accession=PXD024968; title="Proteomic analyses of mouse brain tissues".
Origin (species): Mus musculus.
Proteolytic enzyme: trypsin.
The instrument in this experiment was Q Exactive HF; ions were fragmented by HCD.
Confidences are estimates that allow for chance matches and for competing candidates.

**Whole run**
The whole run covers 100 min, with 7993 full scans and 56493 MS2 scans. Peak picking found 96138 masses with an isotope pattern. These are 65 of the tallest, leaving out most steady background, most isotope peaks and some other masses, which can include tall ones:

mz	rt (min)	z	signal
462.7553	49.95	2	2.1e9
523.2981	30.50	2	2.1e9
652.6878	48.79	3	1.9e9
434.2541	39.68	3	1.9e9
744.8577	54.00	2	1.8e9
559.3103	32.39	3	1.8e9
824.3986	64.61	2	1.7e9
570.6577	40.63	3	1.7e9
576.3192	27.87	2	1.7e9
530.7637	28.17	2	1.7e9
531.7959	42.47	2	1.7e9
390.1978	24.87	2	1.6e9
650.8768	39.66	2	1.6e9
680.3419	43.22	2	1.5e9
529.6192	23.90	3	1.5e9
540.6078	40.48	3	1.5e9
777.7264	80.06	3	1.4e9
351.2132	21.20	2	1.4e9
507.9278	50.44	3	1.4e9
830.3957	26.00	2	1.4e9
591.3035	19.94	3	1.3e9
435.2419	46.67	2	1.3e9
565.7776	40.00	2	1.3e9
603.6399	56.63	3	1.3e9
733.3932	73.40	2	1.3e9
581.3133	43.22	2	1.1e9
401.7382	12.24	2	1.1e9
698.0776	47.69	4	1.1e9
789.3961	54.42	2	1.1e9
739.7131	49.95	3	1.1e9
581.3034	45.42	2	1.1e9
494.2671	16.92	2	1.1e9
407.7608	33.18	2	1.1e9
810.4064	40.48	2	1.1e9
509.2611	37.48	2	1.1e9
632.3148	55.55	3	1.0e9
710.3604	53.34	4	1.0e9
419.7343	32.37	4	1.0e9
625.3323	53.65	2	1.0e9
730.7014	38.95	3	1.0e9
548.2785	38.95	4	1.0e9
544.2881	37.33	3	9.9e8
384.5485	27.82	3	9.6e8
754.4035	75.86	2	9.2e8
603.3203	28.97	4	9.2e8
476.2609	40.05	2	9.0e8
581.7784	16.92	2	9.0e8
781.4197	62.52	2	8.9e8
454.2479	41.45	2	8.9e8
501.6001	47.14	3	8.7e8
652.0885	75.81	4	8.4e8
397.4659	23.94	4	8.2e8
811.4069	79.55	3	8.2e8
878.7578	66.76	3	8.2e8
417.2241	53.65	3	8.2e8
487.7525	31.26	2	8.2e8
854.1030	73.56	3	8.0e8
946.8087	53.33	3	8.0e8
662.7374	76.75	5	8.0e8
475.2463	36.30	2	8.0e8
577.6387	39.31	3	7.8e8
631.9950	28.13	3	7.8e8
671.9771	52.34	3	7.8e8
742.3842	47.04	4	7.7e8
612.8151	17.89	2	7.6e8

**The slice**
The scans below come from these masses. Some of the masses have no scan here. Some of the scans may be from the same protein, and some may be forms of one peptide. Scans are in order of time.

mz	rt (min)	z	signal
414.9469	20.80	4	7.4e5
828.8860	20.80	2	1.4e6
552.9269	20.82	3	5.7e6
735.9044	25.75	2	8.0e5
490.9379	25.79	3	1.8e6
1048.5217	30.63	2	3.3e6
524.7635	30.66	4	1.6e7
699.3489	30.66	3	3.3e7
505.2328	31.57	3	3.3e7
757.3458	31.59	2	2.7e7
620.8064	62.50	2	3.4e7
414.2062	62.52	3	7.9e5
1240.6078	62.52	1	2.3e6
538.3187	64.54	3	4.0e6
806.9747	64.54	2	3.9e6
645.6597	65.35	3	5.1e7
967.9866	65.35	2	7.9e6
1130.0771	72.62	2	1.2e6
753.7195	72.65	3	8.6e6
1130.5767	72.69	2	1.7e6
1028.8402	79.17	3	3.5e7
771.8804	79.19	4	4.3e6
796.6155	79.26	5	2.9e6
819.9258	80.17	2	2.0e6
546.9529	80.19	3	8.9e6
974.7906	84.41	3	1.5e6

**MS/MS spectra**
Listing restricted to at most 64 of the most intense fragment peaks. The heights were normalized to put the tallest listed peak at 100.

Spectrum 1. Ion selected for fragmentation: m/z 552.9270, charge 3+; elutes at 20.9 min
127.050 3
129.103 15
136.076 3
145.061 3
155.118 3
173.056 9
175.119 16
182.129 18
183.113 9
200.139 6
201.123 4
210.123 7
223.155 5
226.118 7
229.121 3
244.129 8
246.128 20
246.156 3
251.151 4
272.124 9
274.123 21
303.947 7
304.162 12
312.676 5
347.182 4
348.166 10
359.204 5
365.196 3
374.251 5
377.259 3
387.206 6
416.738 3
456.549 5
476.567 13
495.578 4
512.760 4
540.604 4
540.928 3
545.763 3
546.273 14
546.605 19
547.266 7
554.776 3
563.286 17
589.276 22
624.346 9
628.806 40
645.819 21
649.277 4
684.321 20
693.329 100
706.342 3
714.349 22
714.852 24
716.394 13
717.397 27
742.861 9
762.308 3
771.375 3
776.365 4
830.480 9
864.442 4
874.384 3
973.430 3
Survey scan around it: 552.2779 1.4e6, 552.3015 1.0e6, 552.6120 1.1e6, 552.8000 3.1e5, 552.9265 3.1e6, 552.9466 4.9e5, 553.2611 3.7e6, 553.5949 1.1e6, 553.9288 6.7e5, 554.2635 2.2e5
Fragment ions: 136.076 -> imm. Y, 145.061 -> a2, 173.056 -> b2, 175.119 -> y1, 200.139 -> internal-KA, 244.129 -> a3, 246.156 -> y2, 272.124 -> b3, 304.162 -> y5-NH3(2+), 312.676 -> y5(2+), 374.251 -> y3, 495.578 -> y12(3+), 512.760 -> y8(2+), 554.776 -> y9-NH3(2+), 563.286 -> y9(2+), 624.346 -> y5, 628.806 -> y10(2+), 684.321 -> y11-H2O(2+), 693.329 -> y11(2+), 742.861 -> y12(2+), 771.375 -> y13(2+)
Best candidate: DGVEMTREDSYKAR
Match probability: 0.99
Alternative assignments: none found
Protein: Myosin-binding protein C, fast-type (Mybpc2, Q5XKE0)

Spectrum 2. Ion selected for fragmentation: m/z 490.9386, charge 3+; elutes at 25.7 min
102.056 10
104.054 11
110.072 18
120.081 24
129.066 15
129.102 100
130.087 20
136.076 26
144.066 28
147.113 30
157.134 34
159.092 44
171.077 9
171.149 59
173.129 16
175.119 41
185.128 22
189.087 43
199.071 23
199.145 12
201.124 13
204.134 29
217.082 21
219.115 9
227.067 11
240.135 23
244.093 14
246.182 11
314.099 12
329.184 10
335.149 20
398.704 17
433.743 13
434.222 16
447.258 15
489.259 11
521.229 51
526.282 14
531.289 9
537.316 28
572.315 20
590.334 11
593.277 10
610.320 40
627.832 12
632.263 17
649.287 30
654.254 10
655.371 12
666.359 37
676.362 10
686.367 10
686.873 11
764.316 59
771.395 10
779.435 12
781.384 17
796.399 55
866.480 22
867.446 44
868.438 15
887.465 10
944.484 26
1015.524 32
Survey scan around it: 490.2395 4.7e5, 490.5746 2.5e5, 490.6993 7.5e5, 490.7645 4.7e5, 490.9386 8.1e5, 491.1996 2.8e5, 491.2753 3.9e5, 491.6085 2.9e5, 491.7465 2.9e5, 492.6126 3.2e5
Fragment ions: 102.056 -> imm. E, 104.054 -> imm. M, 129.102 -> y1-H2O, 130.087 -> y1-NH3, 147.113 -> y1, 171.149 -> a2, 199.145 -> b2, 246.182 -> y2, 489.259 -> b10-H2O(2+), 572.315 -> y11(2+), 590.334 -> y5, 627.832 -> y12-H2O(2+), 686.367 -> y13(2+), 686.873 -> y13(2+) isotope, 887.465 -> y8, 944.484 -> y9, 1015.524 -> y10
Best candidate: VVEKAGPAENVMVK
Match probability: 0.99
Alternative assignments: none found
Protein: Myosin-binding protein C, fast-type (Mybpc2, Q5XKE0)

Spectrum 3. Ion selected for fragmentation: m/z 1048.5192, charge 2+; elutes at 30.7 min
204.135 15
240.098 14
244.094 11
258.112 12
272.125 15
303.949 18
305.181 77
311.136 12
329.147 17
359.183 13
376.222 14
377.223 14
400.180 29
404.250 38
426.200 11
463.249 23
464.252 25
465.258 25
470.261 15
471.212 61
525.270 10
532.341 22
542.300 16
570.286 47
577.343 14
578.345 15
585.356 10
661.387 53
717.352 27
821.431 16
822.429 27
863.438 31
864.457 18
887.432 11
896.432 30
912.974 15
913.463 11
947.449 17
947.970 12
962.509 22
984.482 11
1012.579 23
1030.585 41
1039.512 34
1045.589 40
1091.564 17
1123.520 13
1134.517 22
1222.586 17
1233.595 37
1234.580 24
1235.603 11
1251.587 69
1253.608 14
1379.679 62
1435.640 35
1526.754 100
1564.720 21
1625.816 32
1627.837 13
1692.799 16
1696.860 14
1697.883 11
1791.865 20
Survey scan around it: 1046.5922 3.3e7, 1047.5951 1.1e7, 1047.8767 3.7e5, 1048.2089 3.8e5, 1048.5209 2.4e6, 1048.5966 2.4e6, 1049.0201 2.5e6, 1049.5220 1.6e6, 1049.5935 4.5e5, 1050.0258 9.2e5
Fragment ions: 204.135 -> y2, 272.125 -> b3, 305.181 -> y3, 311.136 -> internal-AEQ-H2O, 329.147 -> internal-AEQ, 400.180 -> b4, 404.250 -> y4, 471.212 -> b5, 532.341 -> y5, 570.286 -> b6, 661.387 -> y6, 717.352 -> b7, 863.438 -> y8, 887.432 -> b16-H2O(2+), 896.432 -> b16(2+), 912.974 -> y16(2+), 962.509 -> y9, 1039.512 -> parent-H2O(2+), 1091.564 -> y10, 1134.517 -> b10, 1233.595 -> b11, 1234.580 -> y11-NH3, 1251.587 -> y11, 1379.679 -> y12, 1435.640 -> b13, 1526.754 -> y13, 1564.720 -> b14, 1625.816 -> y14, 1692.799 -> b15, 1696.860 -> y15, 1791.865 -> b16
Best candidate: AAEQAVFKC[Carbamidomethyl]EVSDEKVTGK
Match probability: 0.99
Alternative assignments: none found
Protein: Myosin-binding protein C, fast-type (Mybpc2, Q5XKE0)

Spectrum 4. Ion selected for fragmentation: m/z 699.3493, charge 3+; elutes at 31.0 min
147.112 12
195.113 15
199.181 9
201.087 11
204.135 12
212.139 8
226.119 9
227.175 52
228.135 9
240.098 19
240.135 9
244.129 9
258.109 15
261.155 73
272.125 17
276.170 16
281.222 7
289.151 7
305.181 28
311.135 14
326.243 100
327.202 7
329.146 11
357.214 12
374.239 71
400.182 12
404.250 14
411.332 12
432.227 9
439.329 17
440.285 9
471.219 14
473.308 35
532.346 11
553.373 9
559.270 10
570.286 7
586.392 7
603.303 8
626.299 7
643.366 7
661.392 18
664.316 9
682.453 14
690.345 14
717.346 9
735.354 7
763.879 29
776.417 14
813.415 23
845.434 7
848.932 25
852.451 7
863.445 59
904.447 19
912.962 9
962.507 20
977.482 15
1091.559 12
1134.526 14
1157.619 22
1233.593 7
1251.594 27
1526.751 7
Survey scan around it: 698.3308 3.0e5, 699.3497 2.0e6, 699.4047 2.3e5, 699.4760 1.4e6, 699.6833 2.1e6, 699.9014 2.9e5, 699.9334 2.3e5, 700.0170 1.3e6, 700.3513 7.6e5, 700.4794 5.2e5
Same neutral mass as scan 3, in a different charge state and at about the same time. Shared peaks include scan 3's y5, y6, y8, y9, y10, y11, y13 and y16(2+).
Fragment ions: 147.112 -> y1, 201.087 -> internal-AE, 204.135 -> y2, 240.098 -> internal-EQ-H2O, 244.129 -> a3, 258.109 -> internal-EQ, 272.125 -> b3, 276.170 -> internal-FK, 305.181 -> y3, 311.135 -> internal-AEQ-H2O, 329.146 -> internal-AEQ, 357.214 -> internal-EKV, 400.182 -> b4, 404.250 -> y4, 432.227 -> y8(2+), 471.219 -> b5, 532.346 -> y5, 570.286 -> b6, 626.299 -> y11(2+), 661.392 -> y6, 690.345 -> y12(2+), 763.879 -> y13(2+), 776.417 -> y7, 813.415 -> y14(2+), 845.434 -> y8-H2O, 848.932 -> y15(2+), 863.445 -> y8, 904.447 -> y16-NH3(2+), 912.962 -> y16(2+), 962.507 -> y9, 977.482 -> y17(2+), 1091.559 -> y10, 1134.526 -> b10, 1233.593 -> b11, 1251.594 -> y11, 1526.751 -> y13
Best candidate: AAEQAVFKC[Carbamidomethyl]EVSDEKVTGK
Match probability: 0.99
Alternative assignments: none found
Protein: Myosin-binding protein C, fast-type (Mybpc2, Q5XKE0)

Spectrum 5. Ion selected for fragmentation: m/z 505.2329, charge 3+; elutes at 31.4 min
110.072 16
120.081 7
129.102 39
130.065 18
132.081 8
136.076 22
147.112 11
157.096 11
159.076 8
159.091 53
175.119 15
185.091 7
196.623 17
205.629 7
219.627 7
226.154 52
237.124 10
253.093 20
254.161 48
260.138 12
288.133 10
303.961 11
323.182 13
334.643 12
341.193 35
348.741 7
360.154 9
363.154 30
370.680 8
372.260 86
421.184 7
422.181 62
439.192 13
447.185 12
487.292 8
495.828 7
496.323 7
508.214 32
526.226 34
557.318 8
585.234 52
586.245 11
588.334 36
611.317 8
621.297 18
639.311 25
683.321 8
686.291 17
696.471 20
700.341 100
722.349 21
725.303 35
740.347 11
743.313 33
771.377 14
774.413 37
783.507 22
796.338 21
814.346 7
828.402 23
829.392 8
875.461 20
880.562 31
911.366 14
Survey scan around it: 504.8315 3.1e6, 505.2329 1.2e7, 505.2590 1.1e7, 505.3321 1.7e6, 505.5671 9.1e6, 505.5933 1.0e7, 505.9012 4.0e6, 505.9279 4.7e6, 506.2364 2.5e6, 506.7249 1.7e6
Fragment ions: 120.081 -> imm. F, 136.076 -> imm. Y, 157.096 -> internal-PS-CO, 159.076 -> internal-GT, 175.119 -> y1, 185.091 -> internal-PS, 219.627 -> b4(2+), 254.161 -> b2, 323.182 -> b3-H2O, 334.643 -> y5-H2O(2+), 341.193 -> b3, 360.154 -> internal-PFD, 363.154 -> y6-H2O(2+), 422.181 -> y3, 447.185 -> internal-SPFD, 686.291 -> y5, 700.341 -> b6, 725.303 -> y6-H2O, 743.313 -> y6, 771.377 -> b7, 796.338 -> y7-H2O, 814.346 -> y7, 828.402 -> b8, 911.366 -> y8-H2O
Best candidate: RPSPFDAGTYSC[Carbamidomethyl]R
Match probability: 0.99
Alternative assignments: none found
Protein: Myosin-binding protein C, fast-type (Mybpc2, Q5XKE0)

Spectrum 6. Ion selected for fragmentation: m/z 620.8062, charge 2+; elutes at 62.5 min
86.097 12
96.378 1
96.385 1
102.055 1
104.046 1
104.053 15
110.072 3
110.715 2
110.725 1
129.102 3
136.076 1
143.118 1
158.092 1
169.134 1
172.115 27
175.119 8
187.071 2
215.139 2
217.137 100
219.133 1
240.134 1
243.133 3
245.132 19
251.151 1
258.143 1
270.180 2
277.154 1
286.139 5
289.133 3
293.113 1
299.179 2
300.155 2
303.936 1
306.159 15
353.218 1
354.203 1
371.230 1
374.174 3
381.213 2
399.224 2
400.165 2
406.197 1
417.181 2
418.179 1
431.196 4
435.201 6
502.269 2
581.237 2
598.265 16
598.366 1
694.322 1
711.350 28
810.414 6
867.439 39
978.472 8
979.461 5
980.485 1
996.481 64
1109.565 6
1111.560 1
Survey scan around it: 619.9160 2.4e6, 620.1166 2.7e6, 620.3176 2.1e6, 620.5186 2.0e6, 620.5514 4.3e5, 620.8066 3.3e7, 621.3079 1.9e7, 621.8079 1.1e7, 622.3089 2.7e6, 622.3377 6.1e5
Fragment ions: 86.097 -> imm. L/I, 102.055 -> imm. E, 104.053 -> imm. M, 136.076 -> imm. Y, 158.092 -> y1-NH3, 175.119 -> y1, 187.071 -> internal-EG, 215.139 -> internal-IE-CO, 217.137 -> a2, 243.133 -> internal-IE, 245.132 -> b2, 270.180 -> internal-GVL, 277.154 -> internal-LY, 286.139 -> internal-EGV, 289.133 -> y2-NH3, 293.113 -> internal-YE, 300.155 -> internal-IEG, 306.159 -> y2, 374.174 -> b3, 399.224 -> internal-IEGV, 406.197 -> internal-LYE, 418.179 -> y3-NH3, 431.196 -> b4, 435.201 -> y3, 581.237 -> y4-NH3, 598.265 -> y4, 694.322 -> y5-NH3, 711.350 -> y5, 810.414 -> y6, 867.439 -> y7, 978.472 -> y8-H2O, 979.461 -> y8-NH3, 996.481 -> y8, 1109.565 -> y9
Best candidate: MIEGVLYEMR
Match probability: 0.99
Alternative assignments: none found
Protein: Myosin-binding protein C, fast-type (Mybpc2, Q5XKE0)

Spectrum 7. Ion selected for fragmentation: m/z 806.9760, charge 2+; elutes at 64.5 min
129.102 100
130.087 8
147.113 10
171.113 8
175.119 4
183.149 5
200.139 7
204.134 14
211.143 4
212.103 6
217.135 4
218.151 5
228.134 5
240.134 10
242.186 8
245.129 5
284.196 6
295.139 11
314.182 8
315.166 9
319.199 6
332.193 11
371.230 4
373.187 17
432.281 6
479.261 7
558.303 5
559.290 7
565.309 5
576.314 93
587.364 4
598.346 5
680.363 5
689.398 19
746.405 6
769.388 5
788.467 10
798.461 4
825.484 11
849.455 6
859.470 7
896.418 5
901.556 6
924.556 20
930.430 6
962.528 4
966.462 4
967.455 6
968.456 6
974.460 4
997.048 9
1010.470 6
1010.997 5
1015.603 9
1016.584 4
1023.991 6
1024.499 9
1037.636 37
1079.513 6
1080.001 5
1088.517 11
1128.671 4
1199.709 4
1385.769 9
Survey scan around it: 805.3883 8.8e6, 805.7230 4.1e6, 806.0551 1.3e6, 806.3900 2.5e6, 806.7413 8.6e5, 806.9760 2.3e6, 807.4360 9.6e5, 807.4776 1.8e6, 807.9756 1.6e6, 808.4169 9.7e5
Fragment ions: 129.102 -> y1-H2O, 130.087 -> y1-NH3, 147.113 -> y1, 200.139 -> internal-LN-CO, 204.134 -> y2, 211.143 -> b2-NH3, 217.135 -> internal-PF-CO, 228.134 -> internal-LN, 245.129 -> internal-PF, 314.182 -> y3-H2O, 315.166 -> y3-NH3, 332.193 -> y3, 373.187 -> internal-PFQ, 479.261 -> y4, 559.290 -> y5-NH3, 576.314 -> y5, 689.398 -> y6, 788.467 -> y7, 798.461 -> parent-NH3(2+), 825.484 -> b8, 901.556 -> y8, 924.556 -> b9, 1015.603 -> y9, 1037.636 -> b10, 1128.671 -> y10, 1199.709 -> y11, 1385.769 -> y13
Best candidate: KVGEALNLVIPFQGK
Match probability: 0.99
Alternative assignments: none found
Protein: Myosin-binding protein C, fast-type (Mybpc2, Q5XKE0)

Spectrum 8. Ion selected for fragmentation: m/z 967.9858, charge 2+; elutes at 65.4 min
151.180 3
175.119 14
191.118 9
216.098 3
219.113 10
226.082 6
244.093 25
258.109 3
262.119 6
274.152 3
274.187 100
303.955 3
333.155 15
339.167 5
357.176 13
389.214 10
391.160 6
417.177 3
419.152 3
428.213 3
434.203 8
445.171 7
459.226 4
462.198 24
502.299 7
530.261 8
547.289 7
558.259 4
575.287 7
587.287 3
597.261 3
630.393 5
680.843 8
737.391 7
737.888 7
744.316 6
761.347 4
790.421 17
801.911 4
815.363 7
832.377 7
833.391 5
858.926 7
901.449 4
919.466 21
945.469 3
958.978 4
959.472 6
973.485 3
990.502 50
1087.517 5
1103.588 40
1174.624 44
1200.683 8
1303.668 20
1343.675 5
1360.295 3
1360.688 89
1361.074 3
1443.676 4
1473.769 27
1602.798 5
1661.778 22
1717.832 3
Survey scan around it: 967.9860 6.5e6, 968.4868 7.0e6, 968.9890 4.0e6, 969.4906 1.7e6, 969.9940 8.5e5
Fragment ions: 175.119 -> y1, 191.118 -> a2, 216.098 -> internal-NE-CO, 219.113 -> b2, 226.082 -> internal-NE-H2O, 244.093 -> internal-NE, 258.109 -> internal-GEA, 262.119 -> internal-FN, 274.187 -> y2, 333.155 -> b3, 339.167 -> internal-NEL-H2O, 357.176 -> internal-NEL, 389.214 -> y3, 391.160 -> internal-FNE, 434.203 -> a4, 445.171 -> b4-NH3, 462.198 -> b4, 502.299 -> y4, 547.289 -> a5, 558.259 -> b5-NH3, 575.287 -> b5, 630.393 -> y5, 680.843 -> y12(2+), 737.391 -> y13(2+), 737.888 -> y13(2+) isotope, 744.316 -> b7-NH3, 761.347 -> b7, 790.421 -> y6, 801.911 -> y14(2+), 815.363 -> b8-NH3, 832.377 -> b8, 858.926 -> y15(2+), 901.449 -> y7-H2O, 919.466 -> y7, 945.469 -> b9, 958.978 -> parent-H2O(2+), 959.472 -> parent-NH3(2+), 973.485 -> y8-NH3, 990.502 -> y8, 1103.588 -> y9, 1174.624 -> y10, 1303.668 -> y11, 1360.688 -> y12, 1473.769 -> y13, 1661.778 -> b15
Best candidate: AFNELGEALAEC[Carbamidomethyl]KLDVR
Match probability: 0.99
Alternative assignments: none found
Protein: Myosin-binding protein C, fast-type (Mybpc2, Q5XKE0)

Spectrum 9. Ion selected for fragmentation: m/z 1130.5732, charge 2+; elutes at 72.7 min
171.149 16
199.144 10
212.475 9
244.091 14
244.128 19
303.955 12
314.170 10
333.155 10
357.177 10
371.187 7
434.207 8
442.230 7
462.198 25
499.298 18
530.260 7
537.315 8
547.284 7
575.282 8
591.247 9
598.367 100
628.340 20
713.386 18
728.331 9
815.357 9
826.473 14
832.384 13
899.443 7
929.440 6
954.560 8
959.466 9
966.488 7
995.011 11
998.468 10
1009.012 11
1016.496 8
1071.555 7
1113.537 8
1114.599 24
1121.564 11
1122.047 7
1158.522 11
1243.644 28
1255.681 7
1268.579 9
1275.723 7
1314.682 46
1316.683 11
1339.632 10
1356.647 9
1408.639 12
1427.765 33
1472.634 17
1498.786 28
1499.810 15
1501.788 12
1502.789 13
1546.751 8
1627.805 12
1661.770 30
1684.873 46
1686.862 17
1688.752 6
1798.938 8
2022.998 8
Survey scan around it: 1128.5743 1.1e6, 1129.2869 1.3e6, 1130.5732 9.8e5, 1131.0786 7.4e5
Fragment ions: 244.091 -> internal-NE, 244.128 -> y2, 314.170 -> internal-EAL, 333.155 -> b3, 357.177 -> internal-NEL, 462.198 -> b4, 499.298 -> y4, 547.284 -> a5, 575.282 -> b5, 598.367 -> y5, 713.386 -> y6, 815.357 -> b8-NH3, 826.473 -> y7, 832.384 -> b8, 954.560 -> y8, 1016.496 -> b10, 1114.599 -> y9, 1121.564 -> parent-NH3(2+), 1243.644 -> y10, 1314.682 -> y11, 1427.765 -> y12, 1498.786 -> y13, 1546.751 -> b14, 1661.770 -> b15, 1684.873 -> y15
Best candidate: AFNELGEALAEC[Carbamidomethyl]KLDVRVPQ via the M+1 peak
Match probability: 0.99
Alternative assignments: none found
Protein: Myosin-binding protein C, fast-type (Mybpc2, Q5XKE0)

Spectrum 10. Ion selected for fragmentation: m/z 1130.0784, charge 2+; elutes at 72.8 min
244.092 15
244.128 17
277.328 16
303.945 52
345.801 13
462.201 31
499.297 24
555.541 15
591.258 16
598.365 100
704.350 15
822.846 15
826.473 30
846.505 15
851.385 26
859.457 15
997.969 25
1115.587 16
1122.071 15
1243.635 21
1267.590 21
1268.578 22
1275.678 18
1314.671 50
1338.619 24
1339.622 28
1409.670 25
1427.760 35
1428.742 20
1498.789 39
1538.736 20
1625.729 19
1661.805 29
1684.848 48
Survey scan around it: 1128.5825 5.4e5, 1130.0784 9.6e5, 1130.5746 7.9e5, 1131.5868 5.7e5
Against scan 8, the neutral mass is about 324.19 Da heavier. The peaks in common include scan 8's b4 and b15. Moved by the same mass: that scan's y1 to 499.297 (y4 here), y2 to 598.365 (y5 here), y4 to 826.473 (y7 here), y7 to 1243.635 (y10 here), y8 to 1314.671 (y11 here).
Fragment ions: 244.092 -> internal-NE, 244.128 -> y2, 462.201 -> b4, 499.297 -> y4, 598.365 -> y5, 826.473 -> y7, 1243.635 -> y10, 1314.671 -> y11, 1427.760 -> y12, 1498.789 -> y13, 1661.805 -> b15, 1684.848 -> y15
Best candidate: AFNELGEALAEC[Carbamidomethyl]KLDVRVPQ
Match probability: 0.99
Alternative assignments: none found
Protein: Myosin-binding protein C, fast-type (Mybpc2, Q5XKE0)

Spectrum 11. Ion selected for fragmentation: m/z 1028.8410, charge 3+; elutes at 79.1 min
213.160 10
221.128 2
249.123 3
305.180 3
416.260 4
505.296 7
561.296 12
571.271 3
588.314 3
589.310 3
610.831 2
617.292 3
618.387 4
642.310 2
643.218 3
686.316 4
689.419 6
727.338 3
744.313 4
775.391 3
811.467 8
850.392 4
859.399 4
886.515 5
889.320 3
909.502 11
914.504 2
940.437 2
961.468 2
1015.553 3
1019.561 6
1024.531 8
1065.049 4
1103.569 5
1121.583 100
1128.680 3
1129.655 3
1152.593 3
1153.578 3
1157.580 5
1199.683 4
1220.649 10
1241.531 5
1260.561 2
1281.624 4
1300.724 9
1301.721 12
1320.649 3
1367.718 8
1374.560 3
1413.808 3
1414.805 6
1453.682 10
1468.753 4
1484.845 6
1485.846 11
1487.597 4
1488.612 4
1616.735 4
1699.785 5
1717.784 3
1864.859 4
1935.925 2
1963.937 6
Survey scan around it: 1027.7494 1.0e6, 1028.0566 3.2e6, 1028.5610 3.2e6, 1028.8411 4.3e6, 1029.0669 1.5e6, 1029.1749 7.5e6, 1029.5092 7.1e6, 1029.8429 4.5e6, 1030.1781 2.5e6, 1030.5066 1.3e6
Fragment ions: 213.160 -> b2, 221.128 -> internal-TF-CO, 249.123 -> internal-TF, 305.180 -> y3, 505.296 -> y5, 561.296 -> y11(2+), 610.831 -> y12(2+), 617.292 -> internal-PDGYAL, 618.387 -> y6, 643.218 -> internal-PEDEGD, 689.419 -> y7, 727.338 -> b13(2+), 811.467 -> b7, 850.392 -> b15-H2O(2+), 859.399 -> b15(2+), 909.502 -> y9, 1019.561 -> b9-H2O, 1024.531 -> y10, 1103.569 -> y11-H2O, 1121.583 -> y11, 1152.593 -> b10, 1220.649 -> y12, 1281.624 -> b11, 1320.649 -> b12-H2O, 1367.718 -> y13, 1453.682 -> b13, 1468.753 -> y14, 1616.735 -> b14, 1699.785 -> b15-H2O, 1717.784 -> b15, 1864.859 -> b16, 1935.925 -> a17, 1963.937 -> b17
Best candidate: LVIDDVRPEDEGDYTFVPDGYALSLSAK
Match probability: 0.99
Alternative assignments: none found
Protein: Myosin-binding protein C, fast-type (Mybpc2, Q5XKE0)
Another precursor seems to contribute: EVENVAITALEGLKGDLAGR [z=2] - 416.260 -> y4, 571.271 -> b5, 642.310 -> b6, 886.515 -> y9, 1015.553 -> y10, 1300.724 -> y13, 1413.808 -> y14, 1484.845 -> y15

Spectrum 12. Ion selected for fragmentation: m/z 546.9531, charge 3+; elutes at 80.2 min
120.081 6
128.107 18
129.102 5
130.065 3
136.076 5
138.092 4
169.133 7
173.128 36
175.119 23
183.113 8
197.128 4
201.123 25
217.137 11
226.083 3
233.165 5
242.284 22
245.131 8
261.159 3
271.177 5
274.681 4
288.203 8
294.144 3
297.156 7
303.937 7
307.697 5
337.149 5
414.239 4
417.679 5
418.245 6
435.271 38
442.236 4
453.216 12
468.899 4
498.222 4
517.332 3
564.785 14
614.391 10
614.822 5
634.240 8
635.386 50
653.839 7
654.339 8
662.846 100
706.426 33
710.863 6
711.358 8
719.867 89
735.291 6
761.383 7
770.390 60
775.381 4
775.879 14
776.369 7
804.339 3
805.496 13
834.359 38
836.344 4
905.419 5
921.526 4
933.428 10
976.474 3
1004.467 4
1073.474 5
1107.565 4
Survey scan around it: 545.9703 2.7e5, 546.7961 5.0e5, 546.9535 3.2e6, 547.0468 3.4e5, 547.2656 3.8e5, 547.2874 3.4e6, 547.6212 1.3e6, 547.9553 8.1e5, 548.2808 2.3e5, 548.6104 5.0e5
Fragment ions: 120.081 -> imm. F, 169.133 -> internal-PV-CO, 173.128 -> a2, 175.119 -> y1, 183.113 -> b2-H2O, 197.128 -> internal-PV, 201.123 -> b2, 233.165 -> internal-IF-CO, 261.159 -> internal-IF, 271.177 -> y2-NH3, 274.681 -> y4(2+), 288.203 -> y2, 297.156 -> b3-H2O, 418.245 -> y3-NH3, 435.271 -> y3, 442.236 -> y12(3+), 564.785 -> y10(2+), 635.386 -> y5, 653.839 -> y12-H2O(2+), 654.339 -> y12-NH3(2+), 662.846 -> y12(2+), 706.426 -> y6, 710.863 -> y13-H2O(2+), 711.358 -> y13-NH3(2+), 719.867 -> y13(2+), 761.383 -> y14-H2O(2+), 770.390 -> y14(2+), 805.496 -> y7, 834.359 -> b8, 933.428 -> b9, 976.474 -> a10, 1004.467 -> b10
Best candidate: VTNPVGEDVASIFLR plus a sodium ion in place of a proton (+21.982 Da), site not determined
Match probability: 0.90
Alternative assignments: none found
Protein: Myosin-binding protein C, fast-type (Mybpc2, Q5XKE0)

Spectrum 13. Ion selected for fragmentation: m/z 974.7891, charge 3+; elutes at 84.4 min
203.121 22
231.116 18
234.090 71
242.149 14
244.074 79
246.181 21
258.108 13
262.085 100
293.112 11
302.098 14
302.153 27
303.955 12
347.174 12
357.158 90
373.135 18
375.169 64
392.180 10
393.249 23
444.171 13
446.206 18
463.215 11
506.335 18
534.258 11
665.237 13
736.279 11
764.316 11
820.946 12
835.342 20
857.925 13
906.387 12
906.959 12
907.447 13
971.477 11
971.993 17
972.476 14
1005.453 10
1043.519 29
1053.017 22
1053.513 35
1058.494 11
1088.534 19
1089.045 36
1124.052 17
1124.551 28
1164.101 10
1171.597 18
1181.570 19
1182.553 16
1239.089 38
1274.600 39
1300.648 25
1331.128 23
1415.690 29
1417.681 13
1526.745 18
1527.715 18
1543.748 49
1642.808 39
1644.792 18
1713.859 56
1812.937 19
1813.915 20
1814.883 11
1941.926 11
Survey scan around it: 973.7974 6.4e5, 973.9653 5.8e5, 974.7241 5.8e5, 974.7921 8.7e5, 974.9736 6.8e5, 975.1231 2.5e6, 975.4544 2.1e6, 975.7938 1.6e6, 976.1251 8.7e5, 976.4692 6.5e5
Fragment ions: 234.090 -> a2, 244.074 -> b2-H2O, 246.181 -> y2, 258.108 -> internal-DAA, 262.085 -> b2, 293.112 -> internal-YE, 302.098 -> internal-ADD, 347.174 -> a3, 357.158 -> b3-H2O, 373.135 -> internal-QDE, 375.169 -> b3, 392.180 -> internal-YEV, 393.249 -> y3, 446.206 -> b4, 463.215 -> internal-AYEV, 506.335 -> y4, 906.959 -> y15(2+), 971.477 -> y16(2+), 1043.519 -> y8, 1053.017 -> y17(2+), 1053.513 -> y17(2+) isotope, 1088.534 -> y18(2+), 1089.045 -> y18(2+) isotope, 1124.052 -> y19(2+), 1124.551 -> y19(2+) isotope, 1171.597 -> y9, 1181.570 -> y20(2+), 1239.089 -> y21(2+), 1274.600 -> y22(2+), 1300.648 -> y10, 1331.128 -> y23(2+), 1415.690 -> y11, 1526.745 -> y12-NH3, 1543.748 -> y12, 1642.808 -> y13, 1713.859 -> y14, 1812.937 -> y15, 1941.926 -> y16
Best candidate: C[Carbamidomethyl]TLADDAAYEVAVQDEKC[Carbamidomethyl]FTELFVK
Match probability: 0.99
Alternative assignments: none found
Protein: Myosin-binding protein C, fast-type (Mybpc2, Q5XKE0)

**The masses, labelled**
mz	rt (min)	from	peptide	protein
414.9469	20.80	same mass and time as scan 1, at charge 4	DGVEMTREDSYKAR	Mybpc2
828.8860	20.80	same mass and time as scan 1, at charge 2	DGVEMTREDSYKAR	Mybpc2
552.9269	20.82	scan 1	DGVEMTREDSYKAR	Mybpc2
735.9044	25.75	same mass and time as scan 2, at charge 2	VVEKAGPAENVMVK	Mybpc2
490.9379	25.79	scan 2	VVEKAGPAENVMVK	Mybpc2
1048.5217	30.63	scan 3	AAEQAVFKC[Carbamidomethyl]EVSDEKVTGK	Mybpc2
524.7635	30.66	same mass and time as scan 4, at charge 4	AAEQAVFKC[Carbamidomethyl]EVSDEKVTGK	Mybpc2
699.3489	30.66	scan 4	AAEQAVFKC[Carbamidomethyl]EVSDEKVTGK	Mybpc2
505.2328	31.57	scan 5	RPSPFDAGTYSC[Carbamidomethyl]R	Mybpc2
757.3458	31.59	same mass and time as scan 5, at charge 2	RPSPFDAGTYSC[Carbamidomethyl]R	Mybpc2
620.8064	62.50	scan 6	MIEGVLYEMR	Mybpc2
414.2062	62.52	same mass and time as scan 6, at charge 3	MIEGVLYEMR	Mybpc2
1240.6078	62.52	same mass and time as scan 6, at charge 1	MIEGVLYEMR	Mybpc2
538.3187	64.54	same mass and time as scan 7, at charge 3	KVGEALNLVIPFQGK	Mybpc2
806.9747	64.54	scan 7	KVGEALNLVIPFQGK	Mybpc2
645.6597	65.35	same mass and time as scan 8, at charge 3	AFNELGEALAEC[Carbamidomethyl]KLDVR	Mybpc2
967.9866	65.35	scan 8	AFNELGEALAEC[Carbamidomethyl]KLDVR	Mybpc2
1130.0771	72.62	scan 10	AFNELGEALAEC[Carbamidomethyl]KLDVRVPQ	Mybpc2
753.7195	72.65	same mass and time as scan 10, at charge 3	AFNELGEALAEC[Carbamidomethyl]KLDVRVPQ	Mybpc2
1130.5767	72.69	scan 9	AFNELGEALAEC[Carbamidomethyl]KLDVRVPQ via the M+1 peak	Mybpc2
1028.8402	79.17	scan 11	LVIDDVRPEDEGDYTFVPDGYALSLSAK	Mybpc2
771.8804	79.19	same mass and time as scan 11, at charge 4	LVIDDVRPEDEGDYTFVPDGYALSLSAK	Mybpc2
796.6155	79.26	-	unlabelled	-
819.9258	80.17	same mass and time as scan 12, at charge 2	VTNPVGEDVASIFLR with a sodium ion in place of a proton (+21.982 Da) (unlocalised)	Mybpc2
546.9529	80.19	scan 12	VTNPVGEDVASIFLR, carrying a sodium ion in place of a proton (+21.982 Da) at an undetermined site	Mybpc2
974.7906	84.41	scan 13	C[Carbamidomethyl]TLADDAAYEVAVQDEKC[Carbamidomethyl]FTELFVK	Mybpc2

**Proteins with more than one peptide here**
- Scans 1, 2, 3, 4, 5, 6, 7, 8, 9, 10, 11, 12 and 13: 11 peptides of Myosin-binding protein C, fast-type (Mybpc2, Q5XKE0). These scans cover residues 313-337, 376-389, 447-465, 490-517, 615-629, 698-707, 848-862, 924-937 and 1104-1136 of its 1136 residues.